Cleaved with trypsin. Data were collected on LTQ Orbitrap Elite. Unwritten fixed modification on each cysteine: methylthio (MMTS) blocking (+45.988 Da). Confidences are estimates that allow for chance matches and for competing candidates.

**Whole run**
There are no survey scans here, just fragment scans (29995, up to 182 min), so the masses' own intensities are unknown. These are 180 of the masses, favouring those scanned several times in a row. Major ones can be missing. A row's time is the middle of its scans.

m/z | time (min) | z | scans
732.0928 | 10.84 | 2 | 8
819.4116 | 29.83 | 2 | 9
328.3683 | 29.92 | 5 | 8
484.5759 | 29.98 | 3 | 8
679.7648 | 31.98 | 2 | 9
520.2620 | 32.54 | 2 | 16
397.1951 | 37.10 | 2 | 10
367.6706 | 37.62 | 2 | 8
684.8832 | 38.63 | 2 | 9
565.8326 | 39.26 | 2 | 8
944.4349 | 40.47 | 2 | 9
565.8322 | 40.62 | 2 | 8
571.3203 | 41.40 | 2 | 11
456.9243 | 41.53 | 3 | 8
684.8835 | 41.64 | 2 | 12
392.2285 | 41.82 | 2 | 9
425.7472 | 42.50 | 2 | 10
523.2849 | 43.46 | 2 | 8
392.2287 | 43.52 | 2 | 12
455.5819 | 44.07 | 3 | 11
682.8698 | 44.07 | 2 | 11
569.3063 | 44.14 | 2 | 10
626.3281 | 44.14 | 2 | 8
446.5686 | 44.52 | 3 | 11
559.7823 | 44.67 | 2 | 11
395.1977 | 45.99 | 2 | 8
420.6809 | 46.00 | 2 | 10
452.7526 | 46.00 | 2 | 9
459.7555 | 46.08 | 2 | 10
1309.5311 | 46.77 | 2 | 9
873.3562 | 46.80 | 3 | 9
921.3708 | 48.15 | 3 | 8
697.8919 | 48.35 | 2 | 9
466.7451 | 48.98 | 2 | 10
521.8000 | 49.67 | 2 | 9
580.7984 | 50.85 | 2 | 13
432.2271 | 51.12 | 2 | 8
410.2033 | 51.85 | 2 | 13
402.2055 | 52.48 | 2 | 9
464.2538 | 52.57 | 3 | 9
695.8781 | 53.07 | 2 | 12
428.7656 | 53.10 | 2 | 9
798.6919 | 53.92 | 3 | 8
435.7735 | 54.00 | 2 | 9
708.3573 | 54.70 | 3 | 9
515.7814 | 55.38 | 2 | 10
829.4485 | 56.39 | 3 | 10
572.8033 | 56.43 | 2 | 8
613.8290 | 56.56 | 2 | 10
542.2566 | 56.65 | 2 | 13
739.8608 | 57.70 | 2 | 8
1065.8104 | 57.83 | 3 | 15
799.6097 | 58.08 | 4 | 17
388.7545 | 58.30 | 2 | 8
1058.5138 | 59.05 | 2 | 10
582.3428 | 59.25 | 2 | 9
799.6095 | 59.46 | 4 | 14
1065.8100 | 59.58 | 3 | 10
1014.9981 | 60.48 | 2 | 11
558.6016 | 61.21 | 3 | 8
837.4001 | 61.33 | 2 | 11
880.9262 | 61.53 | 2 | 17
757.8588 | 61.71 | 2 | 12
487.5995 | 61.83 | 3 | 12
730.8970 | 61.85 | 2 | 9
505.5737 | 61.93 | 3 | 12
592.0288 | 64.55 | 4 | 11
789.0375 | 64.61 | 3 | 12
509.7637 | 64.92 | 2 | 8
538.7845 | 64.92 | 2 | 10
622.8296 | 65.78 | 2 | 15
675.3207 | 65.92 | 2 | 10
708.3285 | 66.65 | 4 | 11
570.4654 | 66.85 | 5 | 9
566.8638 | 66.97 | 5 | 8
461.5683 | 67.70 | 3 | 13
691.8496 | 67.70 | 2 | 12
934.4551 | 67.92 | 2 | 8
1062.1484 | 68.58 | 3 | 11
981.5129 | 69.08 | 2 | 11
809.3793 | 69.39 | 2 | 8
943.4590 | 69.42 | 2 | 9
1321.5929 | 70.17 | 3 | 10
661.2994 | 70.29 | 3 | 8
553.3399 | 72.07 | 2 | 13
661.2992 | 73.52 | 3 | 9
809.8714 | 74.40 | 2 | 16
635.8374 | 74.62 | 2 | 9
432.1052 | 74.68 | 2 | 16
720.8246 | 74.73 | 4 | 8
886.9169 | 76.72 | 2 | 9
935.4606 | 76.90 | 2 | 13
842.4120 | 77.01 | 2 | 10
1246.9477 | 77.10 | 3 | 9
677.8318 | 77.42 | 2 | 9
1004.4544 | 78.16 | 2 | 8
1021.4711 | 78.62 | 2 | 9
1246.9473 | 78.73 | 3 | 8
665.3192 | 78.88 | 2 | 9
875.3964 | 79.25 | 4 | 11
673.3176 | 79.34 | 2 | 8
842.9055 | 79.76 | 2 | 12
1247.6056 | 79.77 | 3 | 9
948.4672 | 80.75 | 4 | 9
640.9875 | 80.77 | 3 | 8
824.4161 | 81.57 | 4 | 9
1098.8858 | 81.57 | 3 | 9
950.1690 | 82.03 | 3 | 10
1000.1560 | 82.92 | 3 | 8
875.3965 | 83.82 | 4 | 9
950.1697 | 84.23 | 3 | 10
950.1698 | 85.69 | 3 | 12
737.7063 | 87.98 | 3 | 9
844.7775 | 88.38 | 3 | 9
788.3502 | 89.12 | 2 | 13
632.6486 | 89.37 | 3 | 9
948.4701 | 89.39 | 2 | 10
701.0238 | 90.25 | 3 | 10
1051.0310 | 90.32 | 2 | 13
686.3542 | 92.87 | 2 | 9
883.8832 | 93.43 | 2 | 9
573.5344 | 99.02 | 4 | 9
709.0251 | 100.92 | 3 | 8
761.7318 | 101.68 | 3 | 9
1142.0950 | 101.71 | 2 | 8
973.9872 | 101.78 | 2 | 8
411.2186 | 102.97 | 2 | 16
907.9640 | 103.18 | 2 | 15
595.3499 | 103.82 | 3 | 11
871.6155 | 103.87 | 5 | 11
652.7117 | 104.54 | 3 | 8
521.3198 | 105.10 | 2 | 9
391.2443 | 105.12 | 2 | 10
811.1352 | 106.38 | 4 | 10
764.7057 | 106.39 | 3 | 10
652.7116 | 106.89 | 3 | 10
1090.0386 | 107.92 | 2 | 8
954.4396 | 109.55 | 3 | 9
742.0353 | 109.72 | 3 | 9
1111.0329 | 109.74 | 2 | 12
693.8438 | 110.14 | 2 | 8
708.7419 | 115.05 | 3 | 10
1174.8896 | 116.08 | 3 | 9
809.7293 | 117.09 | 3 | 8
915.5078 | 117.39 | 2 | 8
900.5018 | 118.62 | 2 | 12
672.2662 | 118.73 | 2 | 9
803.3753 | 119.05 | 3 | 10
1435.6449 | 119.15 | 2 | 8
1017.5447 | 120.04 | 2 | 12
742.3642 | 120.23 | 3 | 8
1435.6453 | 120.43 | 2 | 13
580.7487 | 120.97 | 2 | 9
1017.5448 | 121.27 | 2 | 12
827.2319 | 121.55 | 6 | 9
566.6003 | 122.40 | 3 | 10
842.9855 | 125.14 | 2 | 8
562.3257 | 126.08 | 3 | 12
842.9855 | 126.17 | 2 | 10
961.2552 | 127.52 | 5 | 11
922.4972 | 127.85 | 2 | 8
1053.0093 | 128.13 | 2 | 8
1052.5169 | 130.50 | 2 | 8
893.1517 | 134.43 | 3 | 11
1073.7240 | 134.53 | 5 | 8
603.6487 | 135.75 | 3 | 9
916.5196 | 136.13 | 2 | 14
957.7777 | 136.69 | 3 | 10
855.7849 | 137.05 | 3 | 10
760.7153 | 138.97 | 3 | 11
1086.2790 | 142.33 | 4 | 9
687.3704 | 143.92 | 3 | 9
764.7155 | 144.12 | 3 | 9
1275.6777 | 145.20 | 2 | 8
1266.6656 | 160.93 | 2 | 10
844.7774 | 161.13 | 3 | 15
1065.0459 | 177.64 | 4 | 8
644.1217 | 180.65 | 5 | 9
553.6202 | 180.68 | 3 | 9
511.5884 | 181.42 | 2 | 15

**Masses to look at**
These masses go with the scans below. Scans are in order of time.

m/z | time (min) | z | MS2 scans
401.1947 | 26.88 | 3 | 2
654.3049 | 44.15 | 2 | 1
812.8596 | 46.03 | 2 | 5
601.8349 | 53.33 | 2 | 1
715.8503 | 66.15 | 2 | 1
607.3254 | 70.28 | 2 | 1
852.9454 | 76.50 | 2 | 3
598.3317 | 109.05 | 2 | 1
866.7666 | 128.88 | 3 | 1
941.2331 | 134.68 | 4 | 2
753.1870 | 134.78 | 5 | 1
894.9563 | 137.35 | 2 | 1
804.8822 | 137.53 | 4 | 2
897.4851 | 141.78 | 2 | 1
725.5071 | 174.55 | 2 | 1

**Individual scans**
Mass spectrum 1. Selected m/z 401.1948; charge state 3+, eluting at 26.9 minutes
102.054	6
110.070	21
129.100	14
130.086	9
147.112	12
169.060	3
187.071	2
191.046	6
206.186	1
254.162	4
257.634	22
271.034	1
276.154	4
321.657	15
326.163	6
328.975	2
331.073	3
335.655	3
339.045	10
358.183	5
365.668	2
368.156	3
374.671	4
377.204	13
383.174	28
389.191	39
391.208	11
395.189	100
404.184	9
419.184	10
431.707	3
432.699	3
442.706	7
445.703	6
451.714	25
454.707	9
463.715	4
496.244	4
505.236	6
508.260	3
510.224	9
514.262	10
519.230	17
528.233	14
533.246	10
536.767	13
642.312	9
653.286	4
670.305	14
Putative peptide: EGLHNHHTEK
Assignment confidence: secure, 99%
Alternatives: none
Fragment ions: 147.112 [y1]; 276.154 [y2]; 377.204 [y3]; 514.262 [y4]; 257.634 [y4²⁺]; 326.163 [y5²⁺]; 451.714 [y7²⁺]; 508.260 [y8²⁺]; 536.767 [y9²⁺]; 358.183 [y9³⁺]; 187.071 [b2]; 463.715 [b8²⁺]; 528.233 [b9²⁺]; 129.100 [y1-H2O]; 130.086 [y1-NH3]; 374.671 [y6-NH3²⁺]; 442.706 [y7-H2O²⁺]; 169.060 [b2-H2O]; 533.246 [b5-H2O]; 670.305 [b6-H2O]; 335.655 [b6-H2O²⁺]; 404.184 [b7-H2O²⁺]; 454.707 [b8-H2O²⁺]; 519.230 [b9-H2O²⁺]; 102.054 [a1]; 395.189 [p-H2O³⁺]; 368.156 [HTE internal]; 110.070 [H immonium]

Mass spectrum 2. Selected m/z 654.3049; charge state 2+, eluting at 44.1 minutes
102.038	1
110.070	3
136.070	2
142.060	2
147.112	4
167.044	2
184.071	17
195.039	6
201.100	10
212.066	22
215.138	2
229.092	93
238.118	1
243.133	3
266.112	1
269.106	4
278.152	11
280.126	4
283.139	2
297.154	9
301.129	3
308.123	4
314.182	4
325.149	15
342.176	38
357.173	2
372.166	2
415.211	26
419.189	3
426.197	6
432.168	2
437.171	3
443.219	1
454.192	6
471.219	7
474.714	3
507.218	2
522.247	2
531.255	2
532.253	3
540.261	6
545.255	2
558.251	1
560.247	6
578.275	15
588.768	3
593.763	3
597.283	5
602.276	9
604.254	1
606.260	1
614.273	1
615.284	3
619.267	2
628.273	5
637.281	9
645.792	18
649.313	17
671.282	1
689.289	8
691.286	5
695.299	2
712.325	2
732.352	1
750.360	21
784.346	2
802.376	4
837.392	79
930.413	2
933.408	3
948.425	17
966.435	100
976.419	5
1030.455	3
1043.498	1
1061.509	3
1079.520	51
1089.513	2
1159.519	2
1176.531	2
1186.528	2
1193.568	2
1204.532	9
Putative peptide: NNLESTAYHMK
Assignment confidence: secure, 99%
Alternatives: none
Fragment ions: 147.112 [y1]; 278.152 [y2]; 415.211 [y3]; 578.275 [y4]; 649.313 [y5]; 750.360 [y6]; 837.392 [y7]; 966.435 [y8]; 1079.520 [y9]; 540.261 [y9²⁺]; 1193.568 [y10]; 597.283 [y10²⁺]; 229.092 [b2]; 342.176 [b3]; 471.219 [b4]; 558.251 [b5]; 1030.455 [b9]; 732.352 [y6-H2O]; 948.425 [y8-H2O]; 474.714 [y8-H2O²⁺]; 1061.509 [y9-H2O]; 531.255 [y9-H2O²⁺]; 1176.531 [y10-NH3]; 588.768 [y10-NH3²⁺]; 212.066 [b2-NH3]; 325.149 [b3-NH3]; 454.192 [b4-NH3]; 712.325 [b7-H2O]; 507.218 [b9-NH3²⁺]; 201.100 [a2]; 314.182 [a3]; 645.792 [p-NH3²⁺]; 215.138 [LE-CO internal]; 243.133 [LE internal]; 269.106 [HM internal]; 301.129 [YH internal]; 357.173 [NLE internal]; 372.166 [AYH internal]; 432.168 [YHM internal]; 110.070 [H immonium]

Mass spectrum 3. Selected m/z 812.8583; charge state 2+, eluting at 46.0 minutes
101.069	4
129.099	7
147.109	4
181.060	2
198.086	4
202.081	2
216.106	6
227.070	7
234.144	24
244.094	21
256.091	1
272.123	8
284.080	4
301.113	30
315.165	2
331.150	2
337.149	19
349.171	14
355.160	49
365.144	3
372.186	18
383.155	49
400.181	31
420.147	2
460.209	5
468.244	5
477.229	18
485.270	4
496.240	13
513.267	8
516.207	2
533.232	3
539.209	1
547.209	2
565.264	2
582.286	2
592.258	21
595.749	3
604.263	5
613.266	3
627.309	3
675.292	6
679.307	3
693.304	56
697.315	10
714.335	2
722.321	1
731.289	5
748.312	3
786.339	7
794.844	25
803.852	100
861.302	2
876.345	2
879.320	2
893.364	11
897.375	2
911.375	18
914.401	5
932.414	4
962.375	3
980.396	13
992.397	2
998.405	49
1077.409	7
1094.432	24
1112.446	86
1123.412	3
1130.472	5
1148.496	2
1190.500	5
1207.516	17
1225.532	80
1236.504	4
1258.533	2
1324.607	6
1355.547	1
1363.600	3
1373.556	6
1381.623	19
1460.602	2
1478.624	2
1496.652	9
Putative peptide: no confident match

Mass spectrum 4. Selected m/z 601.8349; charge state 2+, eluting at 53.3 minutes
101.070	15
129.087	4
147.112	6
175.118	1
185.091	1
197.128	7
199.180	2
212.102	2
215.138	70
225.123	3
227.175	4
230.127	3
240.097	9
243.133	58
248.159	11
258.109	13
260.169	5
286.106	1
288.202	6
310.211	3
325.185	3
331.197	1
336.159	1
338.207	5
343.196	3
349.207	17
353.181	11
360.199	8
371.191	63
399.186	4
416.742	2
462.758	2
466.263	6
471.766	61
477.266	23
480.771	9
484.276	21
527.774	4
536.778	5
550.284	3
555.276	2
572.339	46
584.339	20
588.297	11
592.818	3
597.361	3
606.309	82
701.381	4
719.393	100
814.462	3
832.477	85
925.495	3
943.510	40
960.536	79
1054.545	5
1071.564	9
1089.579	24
Putative peptide: LEQLIEQTTK
Assignment confidence: secure, 99%
Alternatives: none
Fragment ions: 147.112 [y1]; 248.159 [y2]; 349.207 [y3]; 477.266 [y4]; 606.309 [y5]; 719.393 [y6]; 360.199 [y6²⁺]; 832.477 [y7]; 416.742 [y7²⁺]; 960.536 [y8]; 480.771 [y8²⁺]; 1089.579 [y9]; 243.133 [b2]; 371.191 [b3]; 484.276 [b4]; 597.361 [b5]; 331.197 [y3-H2O]; 588.297 [y5-H2O]; 701.381 [y6-H2O]; 814.462 [y7-H2O]; 943.510 [y8-NH3]; 471.766 [y8-H2O²⁺]; 1071.564 [y9-H2O]; 536.778 [y9-NH3²⁺]; 225.123 [b2-H2O]; 353.181 [b3-H2O]; 466.263 [b4-H2O]; 215.138 [a2]; 343.196 [a3]; 199.180 [LI-CO internal]; 227.175 [LI internal]; 240.097 [EQ-H2O internal]; 258.109 [EQ internal]; 101.070 [Q immonium]

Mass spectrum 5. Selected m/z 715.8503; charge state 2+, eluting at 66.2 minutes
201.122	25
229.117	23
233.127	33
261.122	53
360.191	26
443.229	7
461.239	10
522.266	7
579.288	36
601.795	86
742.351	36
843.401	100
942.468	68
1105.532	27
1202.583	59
Putative peptide: VEPYVTYGYPSR
Assignment confidence: secure, 99%
Alternatives: none
Fragment ions: 522.266 [y4]; 579.288 [y5]; 742.351 [y6]; 843.401 [y7]; 942.468 [y8]; 1105.532 [y9]; 1202.583 [y10]; 601.795 [y10²⁺]; 229.117 [b2]; 201.122 [a2]; 233.127 [PY-CO internal]; 261.122 [PY internal]; 360.191 [PYV internal]; 461.239 [PYVT internal]

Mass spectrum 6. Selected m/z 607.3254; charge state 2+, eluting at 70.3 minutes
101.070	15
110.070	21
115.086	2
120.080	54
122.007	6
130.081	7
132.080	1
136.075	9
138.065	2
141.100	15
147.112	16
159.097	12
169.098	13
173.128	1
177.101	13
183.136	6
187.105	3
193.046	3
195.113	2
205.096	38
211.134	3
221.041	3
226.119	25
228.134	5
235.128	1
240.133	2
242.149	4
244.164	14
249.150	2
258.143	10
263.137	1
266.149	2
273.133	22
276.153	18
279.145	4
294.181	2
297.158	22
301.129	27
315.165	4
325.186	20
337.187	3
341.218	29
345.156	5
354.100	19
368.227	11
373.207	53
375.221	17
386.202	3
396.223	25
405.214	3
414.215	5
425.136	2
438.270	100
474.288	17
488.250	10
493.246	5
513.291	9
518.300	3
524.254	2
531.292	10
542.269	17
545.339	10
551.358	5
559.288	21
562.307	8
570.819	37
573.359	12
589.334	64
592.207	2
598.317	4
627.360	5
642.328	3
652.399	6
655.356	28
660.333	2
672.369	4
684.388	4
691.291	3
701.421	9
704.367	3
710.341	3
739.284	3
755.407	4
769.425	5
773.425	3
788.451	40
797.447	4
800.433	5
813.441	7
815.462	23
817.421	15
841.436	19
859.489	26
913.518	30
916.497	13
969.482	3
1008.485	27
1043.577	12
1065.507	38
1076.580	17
Putative peptide: HYLQIWPEK
Assignment confidence: probable, 90%
Alternatives: none
Fragment ions: 147.112 [y1]; 276.153 [y2]; 373.207 [y3]; 559.288 [y4]; 672.369 [y5]; 800.433 [y6]; 913.518 [y7]; 1076.580 [y8]; 301.129 [b2]; 414.215 [b3]; 542.269 [b4]; 655.356 [b5]; 841.436 [b6]; 258.143 [y2-H2O]; 524.254 [b4-H2O]; 273.133 [a2]; 627.360 [a5]; 813.441 [a6]; 598.317 [p-H2O²⁺]; 405.214 [YLQ internal]; 518.300 [YLQI internal]; 101.070 [Q immonium]; 110.070 [H immonium]; 136.075 [Y immonium]
Probable second peptide in the scan: APQVYTIPPPK [z=2] - 169.098 [b2]; 244.164 [y2]; 297.158 [b3]; 341.218 [y3]; 396.223 [b4]; 438.270 [y4]; 551.358 [y5]; 652.399 [y6]; 660.333 [b6]; 815.462 [y7]

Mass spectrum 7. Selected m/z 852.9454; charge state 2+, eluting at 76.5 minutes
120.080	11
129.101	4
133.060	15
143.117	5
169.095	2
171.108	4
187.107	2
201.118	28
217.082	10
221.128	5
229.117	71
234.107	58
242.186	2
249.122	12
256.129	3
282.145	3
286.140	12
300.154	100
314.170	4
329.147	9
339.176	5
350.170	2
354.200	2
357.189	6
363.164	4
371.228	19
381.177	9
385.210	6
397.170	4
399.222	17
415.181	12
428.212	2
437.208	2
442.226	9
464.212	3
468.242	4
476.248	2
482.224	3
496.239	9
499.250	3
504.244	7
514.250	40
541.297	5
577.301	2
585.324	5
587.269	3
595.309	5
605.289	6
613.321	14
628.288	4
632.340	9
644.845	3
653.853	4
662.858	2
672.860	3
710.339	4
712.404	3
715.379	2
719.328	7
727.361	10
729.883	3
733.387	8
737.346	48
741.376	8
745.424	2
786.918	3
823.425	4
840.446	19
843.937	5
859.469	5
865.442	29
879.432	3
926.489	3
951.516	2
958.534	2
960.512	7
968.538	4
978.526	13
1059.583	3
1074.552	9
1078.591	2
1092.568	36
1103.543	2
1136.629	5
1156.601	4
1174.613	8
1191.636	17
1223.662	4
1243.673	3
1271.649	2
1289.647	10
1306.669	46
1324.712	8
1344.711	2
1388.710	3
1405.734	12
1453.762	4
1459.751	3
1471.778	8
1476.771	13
Putative peptide: VEAVDVNLKPASTFTN
Assignment confidence: secure, 99%
Alternatives: none
Fragment ions: 133.060 [y1]; 234.107 [y2]; 381.177 [y3]; 482.224 [y4]; 737.346 [y7]; 865.442 [y8]; 978.526 [y9]; 1092.568 [y10]; 1191.636 [y11]; 1306.669 [y12]; 1405.734 [y13]; 1476.771 [y14]; 229.117 [b2]; 300.154 [b3]; 399.222 [b4]; 514.250 [b5]; 613.321 [b6]; 727.361 [b7]; 840.446 [b8]; 968.538 [b9]; 1136.629 [b11]; 1223.662 [b12]; 1324.712 [b13]; 662.858 [b13²⁺]; 1471.778 [b14]; 786.918 [b15²⁺]; 217.082 [y2-NH3]; 363.164 [y3-H2O]; 464.212 [y4-H2O]; 719.328 [y7-H2O]; 960.512 [y9-H2O]; 1074.552 [y10-H2O]; 1174.613 [y11-NH3]; 1289.647 [y12-NH3]; 1388.710 [y13-NH3]; 1459.751 [y14-NH3]; 729.883 [y14-H2O²⁺]; 282.145 [b3-H2O]; 496.239 [b5-H2O]; 595.309 [b6-H2O]; 710.339 [b7-NH3]; 823.425 [b8-NH3]; 951.516 [b9-NH3]; 653.853 [b13-H2O²⁺]; 1453.762 [b14-H2O]; 371.228 [a4]; 585.324 [a6]; 843.937 [p-H2O²⁺]; 169.095 [PA internal]; 221.128 [TF-CO internal]; 242.186 [LK internal]; 249.122 [TF internal]; 256.129 [PAS internal]; 286.140 [AVD internal]; 314.170 [VDV internal]; 329.147 [DVN internal]; 350.170 [TFT internal]; 385.210 [AVDV internal]; 415.181 [EAVD internal]; 428.212 [VDVN internal]; 442.226 [DVNL internal]; 504.244 [PASTF internal]; 605.289 [PASTFT internal]; 120.080 [F immonium]

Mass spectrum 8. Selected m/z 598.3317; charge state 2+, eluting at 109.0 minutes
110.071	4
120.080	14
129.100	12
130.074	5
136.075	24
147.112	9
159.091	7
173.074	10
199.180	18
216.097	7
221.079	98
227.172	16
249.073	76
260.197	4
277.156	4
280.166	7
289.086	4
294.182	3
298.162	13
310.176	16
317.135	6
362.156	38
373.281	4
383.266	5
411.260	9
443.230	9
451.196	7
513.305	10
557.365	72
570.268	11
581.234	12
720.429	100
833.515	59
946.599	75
Putative peptide: CVLLYPSIIK via the M+1 peak
Assignment confidence: probable, 90%
Alternatives: none
Fragment ions: 147.112 [y1]; 260.197 [y2]; 373.281 [y3]; 557.365 [y5]; 720.429 [y6]; 833.515 [y7]; 946.599 [y8]; 249.073 [b2]; 362.156 [b3]; 221.079 [a2]; 277.156 [LY internal]; 411.260 [PSII internal]; 136.075 [Y immonium]

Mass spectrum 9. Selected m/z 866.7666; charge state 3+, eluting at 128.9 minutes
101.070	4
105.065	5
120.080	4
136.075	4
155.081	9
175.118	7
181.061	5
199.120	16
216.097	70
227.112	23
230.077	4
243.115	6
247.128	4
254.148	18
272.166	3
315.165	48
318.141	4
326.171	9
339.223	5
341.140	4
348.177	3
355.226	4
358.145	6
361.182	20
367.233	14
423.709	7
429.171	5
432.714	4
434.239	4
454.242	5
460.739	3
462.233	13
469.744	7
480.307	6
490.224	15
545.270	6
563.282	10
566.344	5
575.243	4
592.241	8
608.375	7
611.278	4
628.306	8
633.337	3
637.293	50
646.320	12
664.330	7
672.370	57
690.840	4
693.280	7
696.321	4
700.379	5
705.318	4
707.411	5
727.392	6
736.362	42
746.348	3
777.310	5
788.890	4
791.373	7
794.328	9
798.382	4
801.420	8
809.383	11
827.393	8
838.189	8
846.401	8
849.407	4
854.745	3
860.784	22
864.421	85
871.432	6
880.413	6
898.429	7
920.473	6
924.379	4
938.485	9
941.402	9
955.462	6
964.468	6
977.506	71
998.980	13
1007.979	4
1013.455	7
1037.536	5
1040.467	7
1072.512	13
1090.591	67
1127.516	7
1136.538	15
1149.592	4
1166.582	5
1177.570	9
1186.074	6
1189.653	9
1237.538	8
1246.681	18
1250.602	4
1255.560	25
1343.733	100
Putative peptide: SQVFTTYADNQPGVLIQVFEGER
Assignment confidence: secure, 99%
Alternatives: none
Fragment ions: 175.118 [y1]; 361.182 [y3]; 490.224 [y4]; 637.293 [y5]; 736.362 [y6]; 864.421 [y7]; 432.714 [y7²⁺]; 977.506 [y8]; 1090.591 [y9]; 1189.653 [y10]; 1246.681 [y11]; 1343.733 [y12]; 672.370 [y12²⁺]; 216.097 [b2]; 315.165 [b3]; 462.233 [b4]; 563.282 [b5]; 664.330 [b6]; 827.393 [b7]; 898.429 [b8]; 1013.455 [b9]; 1255.560 [b11]; 846.401 [y7-H2O]; 423.709 [y7-H2O²⁺]; 727.392 [y13-H2O²⁺]; 545.270 [b5-H2O]; 646.320 [b6-H2O]; 809.383 [b7-H2O]; 880.413 [b8-H2O]; 1237.538 [b11-H2O]; 434.239 [a4]; 155.081 [PG internal]; 230.077 [DN internal]; 254.148 [PGV internal]; 367.233 [PGVL internal]; 429.171 [ADNQ internal]; 608.375 [PGVLIQ internal]; 101.070 [Q immonium]; 120.080 [F immonium]; 136.075 [Y immonium]

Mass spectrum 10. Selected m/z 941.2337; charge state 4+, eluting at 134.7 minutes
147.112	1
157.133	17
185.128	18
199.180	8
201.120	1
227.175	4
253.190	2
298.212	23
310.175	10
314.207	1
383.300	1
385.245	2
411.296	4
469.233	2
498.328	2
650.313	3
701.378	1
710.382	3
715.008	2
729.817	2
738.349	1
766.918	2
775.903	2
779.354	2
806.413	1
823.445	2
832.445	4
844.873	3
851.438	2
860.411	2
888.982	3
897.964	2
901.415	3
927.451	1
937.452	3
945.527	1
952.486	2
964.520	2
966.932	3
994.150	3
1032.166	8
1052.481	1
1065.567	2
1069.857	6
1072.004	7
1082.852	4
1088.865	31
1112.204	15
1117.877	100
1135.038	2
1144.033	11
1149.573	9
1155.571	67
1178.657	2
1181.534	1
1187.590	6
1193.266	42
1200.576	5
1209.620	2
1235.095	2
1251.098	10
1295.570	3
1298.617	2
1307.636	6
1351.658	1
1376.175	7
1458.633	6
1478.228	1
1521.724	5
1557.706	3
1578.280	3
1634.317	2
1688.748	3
Putative peptide: AIIISGLNTQHLTLGSPIMIMVYNEDMRPQDYK
Assignment confidence: secure, 99%
Alternatives: none
Fragment ions: 147.112 [y1]; 310.175 [y2]; 650.313 [y5]; 806.413 [y6]; 937.452 [y7]; 469.233 [y7²⁺]; 1052.481 [y8]; 1181.534 [y9]; 1295.570 [y10]; 1458.633 [y11]; 729.817 [y11²⁺]; 1557.706 [y12]; 779.354 [y12²⁺]; 1688.748 [y13]; 844.873 [y13²⁺]; 901.415 [y14²⁺]; 966.932 [y15²⁺]; 1072.004 [y17²⁺]; 715.008 [y17³⁺]; 1144.033 [y19²⁺]; 1200.576 [y20²⁺]; 1251.098 [y21²⁺]; 1307.636 [y22²⁺]; 1376.175 [y23²⁺]; 994.150 [y25³⁺]; 1032.166 [y26³⁺]; 1069.857 [y27³⁺]; 1088.865 [y28³⁺]; 1117.877 [y29³⁺]; 1155.571 [y30³⁺]; 1193.266 [y31³⁺]; 185.128 [b2]; 298.212 [b3]; 411.296 [b4]; 498.328 [b5]; 1135.038 [y19-H2O²⁺]; 157.133 [a2]; 383.300 [a4]; 199.180 [II-CO internal]; 227.175 [II internal]; 314.207 [IIS internal]; 385.245 [LTLG internal]

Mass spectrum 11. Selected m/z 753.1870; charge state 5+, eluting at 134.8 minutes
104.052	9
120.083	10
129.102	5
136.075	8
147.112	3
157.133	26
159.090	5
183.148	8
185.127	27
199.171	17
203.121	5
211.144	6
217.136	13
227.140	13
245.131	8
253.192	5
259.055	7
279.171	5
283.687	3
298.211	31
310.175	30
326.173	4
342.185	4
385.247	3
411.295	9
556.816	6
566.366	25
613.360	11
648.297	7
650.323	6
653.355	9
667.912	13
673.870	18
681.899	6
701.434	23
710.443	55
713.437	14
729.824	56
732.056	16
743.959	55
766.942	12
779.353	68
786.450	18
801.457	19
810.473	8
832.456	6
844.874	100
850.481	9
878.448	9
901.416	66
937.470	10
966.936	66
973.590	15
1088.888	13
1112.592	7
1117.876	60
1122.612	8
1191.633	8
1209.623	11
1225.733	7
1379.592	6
Same neutral mass as scan 10, at another charge and at about the same time. The peaks in common include that scan's y7, y11²⁺, y12²⁺, y13²⁺, y14²⁺, y15²⁺, y28³⁺ and y29³⁺.
Putative peptide: AIIISGLNTQHLTLGSPIMIMVYNEDMRPQDYK
Assignment confidence: secure, 99%
Alternatives: none
Fragment ions: 147.112 [y1]; 310.175 [y2]; 650.323 [y5]; 937.470 [y7]; 648.297 [y10²⁺]; 729.824 [y11²⁺]; 779.353 [y12²⁺]; 844.874 [y13²⁺]; 901.416 [y14²⁺]; 966.936 [y15²⁺]; 1088.888 [y28³⁺]; 1117.876 [y29³⁺]; 185.127 [b2]; 298.211 [b3]; 411.295 [b4]; 681.899 [b13²⁺]; 766.942 [b15²⁺]; 810.473 [b16²⁺]; 129.102 [y1-H2O]; 801.457 [b16-H2O²⁺]; 850.481 [b17-NH3²⁺]; 157.133 [a2]; 183.148 [PI-CO internal]; 211.144 [PI internal]; 217.136 [IM-CO internal]; 245.131 [IM internal]; 342.185 [PIM internal]; 385.247 [LTLG internal]; 104.052 [M immonium]; 136.075 [Y immonium]

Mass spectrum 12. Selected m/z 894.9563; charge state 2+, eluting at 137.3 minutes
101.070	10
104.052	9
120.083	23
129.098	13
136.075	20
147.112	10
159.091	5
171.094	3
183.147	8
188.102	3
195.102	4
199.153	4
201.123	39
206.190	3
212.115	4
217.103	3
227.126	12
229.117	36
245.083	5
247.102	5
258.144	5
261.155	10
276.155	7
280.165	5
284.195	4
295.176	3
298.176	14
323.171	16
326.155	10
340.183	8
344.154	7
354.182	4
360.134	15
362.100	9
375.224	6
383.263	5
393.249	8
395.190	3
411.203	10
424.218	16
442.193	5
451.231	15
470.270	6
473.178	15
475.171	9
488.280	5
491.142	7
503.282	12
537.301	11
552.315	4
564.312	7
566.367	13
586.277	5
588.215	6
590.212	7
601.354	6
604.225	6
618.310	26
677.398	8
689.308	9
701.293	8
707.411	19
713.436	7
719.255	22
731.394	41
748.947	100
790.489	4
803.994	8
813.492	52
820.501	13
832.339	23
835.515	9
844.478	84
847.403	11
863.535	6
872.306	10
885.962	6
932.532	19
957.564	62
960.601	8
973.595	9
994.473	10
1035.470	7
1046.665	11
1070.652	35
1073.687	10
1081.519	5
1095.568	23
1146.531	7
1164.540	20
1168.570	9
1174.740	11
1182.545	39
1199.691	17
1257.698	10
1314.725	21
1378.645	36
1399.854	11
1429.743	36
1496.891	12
Putative peptide: DLMDDELIILDQVEK
Assignment confidence: probable, 90%
Alternatives: none
Fragment ions: 147.112 [y1]; 276.155 [y2]; 375.224 [y3]; 503.282 [y4]; 618.310 [y5]; 731.394 [y6]; 844.478 [y7]; 957.564 [y8]; 1070.652 [y9]; 1199.691 [y10]; 1314.725 [y11]; 1429.743 [y12]; 229.117 [b2]; 590.212 [b5]; 719.255 [b6]; 832.339 [b7]; 258.144 [y2-H2O]; 201.123 [a2]; 362.100 [MDD internal]; 491.142 [MDDE internal]; 101.070 [Q immonium]; 104.052 [M immonium]

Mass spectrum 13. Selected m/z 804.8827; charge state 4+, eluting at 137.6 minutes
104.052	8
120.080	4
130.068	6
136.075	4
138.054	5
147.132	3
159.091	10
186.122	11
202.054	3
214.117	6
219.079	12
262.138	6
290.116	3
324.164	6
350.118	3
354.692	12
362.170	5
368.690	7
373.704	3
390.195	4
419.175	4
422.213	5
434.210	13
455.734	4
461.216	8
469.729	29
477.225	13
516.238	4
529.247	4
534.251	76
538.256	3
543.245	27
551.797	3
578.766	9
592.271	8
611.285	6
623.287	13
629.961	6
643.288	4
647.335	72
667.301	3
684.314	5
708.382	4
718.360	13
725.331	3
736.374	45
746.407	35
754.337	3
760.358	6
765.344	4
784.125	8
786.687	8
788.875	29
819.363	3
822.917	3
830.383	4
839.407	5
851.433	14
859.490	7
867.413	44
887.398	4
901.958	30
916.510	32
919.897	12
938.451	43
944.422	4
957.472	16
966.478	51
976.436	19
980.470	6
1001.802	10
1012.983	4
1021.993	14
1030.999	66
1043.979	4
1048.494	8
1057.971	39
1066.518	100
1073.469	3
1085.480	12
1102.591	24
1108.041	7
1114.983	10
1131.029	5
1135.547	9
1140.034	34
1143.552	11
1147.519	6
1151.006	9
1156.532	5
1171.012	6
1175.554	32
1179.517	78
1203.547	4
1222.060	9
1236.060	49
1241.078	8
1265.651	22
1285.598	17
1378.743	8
Putative peptide: NVAHNSLMAM(+15.99)AEETGEHLYWGLVLGSQDK
Assignment confidence: secure, 99%
Alternatives: none
Fragment ions: 262.138 [y2]; 390.195 [y3]; 477.225 [y4]; 534.251 [y5]; 647.335 [y6]; 746.407 [y7]; 373.704 [y7²⁺]; 859.490 [y8]; 916.510 [y9]; 1102.591 [y10]; 551.797 [y10²⁺]; 1265.651 [y11]; 1378.743 [y12]; 822.917 [y14²⁺]; 851.433 [y15²⁺]; 901.958 [y16²⁺]; 966.478 [y17²⁺]; 1030.999 [y18²⁺]; 1066.518 [y19²⁺]; 1140.034 [y20²⁺]; 760.358 [y20³⁺]; 1175.554 [y21²⁺]; 1241.078 [y22²⁺]; 1001.802 [y27³⁺]; 214.117 [b2]; 422.213 [b4]; 623.287 [b6]; 736.374 [b7]; 368.690 [b7²⁺]; 867.413 [b8]; 434.210 [b8²⁺]; 938.451 [b9]; 469.729 [b9²⁺]; 1085.480 [b10]; 543.245 [b10²⁺]; 1156.532 [b11]; 578.766 [b11²⁺]; 643.288 [b12²⁺]; 919.897 [b17²⁺]; 976.436 [b18²⁺]; 1057.971 [b19²⁺]; 1151.006 [b20²⁺]; 1179.517 [b21²⁺]; 786.687 [b21³⁺]; 1236.060 [b22²⁺]; 1285.598 [b23²⁺]; 516.238 [y5-H2O]; 957.472 [y17-H2O²⁺]; 1021.993 [y18-H2O²⁺]; 1108.041 [y20-CH4SO²⁺]; 1131.029 [y20-H2O²⁺]; 1143.552 [y21-CH4SO²⁺]; 718.360 [b7-H2O]; 461.216 [b9-NH3²⁺]; 1171.012 [b21-NH3²⁺]; 186.122 [a2]; 708.382 [a7]; 219.079 [AM(+15.99) internal]; 290.116 [AM(+15.99)A internal]; 350.118 [MAM(+15.99) internal]; 104.052 [M immonium]; 136.075 [Y immonium]; 159.091 [W immonium]

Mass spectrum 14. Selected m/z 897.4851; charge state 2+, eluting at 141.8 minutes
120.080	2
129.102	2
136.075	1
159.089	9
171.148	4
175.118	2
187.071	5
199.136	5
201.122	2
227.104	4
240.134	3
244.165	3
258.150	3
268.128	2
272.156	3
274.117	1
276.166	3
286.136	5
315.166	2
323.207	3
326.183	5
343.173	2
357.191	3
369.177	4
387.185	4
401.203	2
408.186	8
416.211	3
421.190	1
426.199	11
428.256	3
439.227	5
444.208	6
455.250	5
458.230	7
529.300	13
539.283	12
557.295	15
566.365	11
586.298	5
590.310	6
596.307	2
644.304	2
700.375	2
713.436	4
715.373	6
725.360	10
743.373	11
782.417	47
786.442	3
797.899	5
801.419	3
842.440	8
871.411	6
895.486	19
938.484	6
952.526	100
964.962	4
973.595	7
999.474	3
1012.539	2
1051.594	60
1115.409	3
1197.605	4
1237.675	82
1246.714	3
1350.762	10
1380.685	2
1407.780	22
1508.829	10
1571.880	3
Putative peptide: EGVTGLWVGLPVFYTR
Assignment confidence: secure, 99%
Alternatives: none
Fragment ions: 175.118 [y1]; 276.166 [y2]; 439.227 [y3]; 586.298 [y4]; 782.417 [y6]; 895.486 [y7]; 952.526 [y8]; 1051.594 [y9]; 1237.675 [y10]; 1350.762 [y11]; 1407.780 [y12]; 1508.829 [y13]; 187.071 [b2]; 286.136 [b3]; 387.185 [b4]; 444.208 [b5]; 557.295 [b6]; 743.373 [b7]; 842.440 [b8]; 1012.539 [b10]; 268.128 [b3-H2O]; 369.177 [b4-H2O]; 426.199 [b5-H2O]; 539.283 [b6-H2O]; 725.360 [b7-H2O]; 416.211 [a5]; 529.300 [a6]; 715.373 [a7]; 201.122 [VT internal]; 315.166 [GVTG internal]; 343.173 [WVG internal]; 357.191 [GLW internal]; 120.080 [F immonium]; 136.075 [Y immonium]; 159.089 [W immonium]

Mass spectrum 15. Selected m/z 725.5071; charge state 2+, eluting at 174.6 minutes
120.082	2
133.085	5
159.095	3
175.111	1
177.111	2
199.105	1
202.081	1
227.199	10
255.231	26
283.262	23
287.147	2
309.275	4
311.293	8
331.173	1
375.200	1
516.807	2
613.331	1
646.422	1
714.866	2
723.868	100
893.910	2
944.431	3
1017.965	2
Putative peptide: none found

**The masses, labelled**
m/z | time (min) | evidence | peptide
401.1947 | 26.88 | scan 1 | EGLHNHHTEK
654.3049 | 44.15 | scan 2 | NNLESTAYHMK
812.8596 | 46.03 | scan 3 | not assigned
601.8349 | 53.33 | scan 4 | LEQLIEQTTK
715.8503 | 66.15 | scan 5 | VEPYVTYGYPSR
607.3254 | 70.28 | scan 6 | HYLQIWPEK
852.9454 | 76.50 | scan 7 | VEAVDVNLKPASTFTN
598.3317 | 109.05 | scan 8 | CVLLYPSIIK via the M+1 peak
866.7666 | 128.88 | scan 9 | SQVFTTYADNQPGVLIQVFEGER
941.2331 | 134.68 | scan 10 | AIIISGLNTQHLTLGSPIMIMVYNEDMRPQDYK
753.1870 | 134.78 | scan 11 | AIIISGLNTQHLTLGSPIMIMVYNEDMRPQDYK
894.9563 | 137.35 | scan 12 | DLMDDELIILDQVEK
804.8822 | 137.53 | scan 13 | NVAHNSLMAM(+15.99)AEETGEHLYWGLVLGSQDK
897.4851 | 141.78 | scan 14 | EGVTGLWVGLPVFYTR
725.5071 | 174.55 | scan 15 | not assigned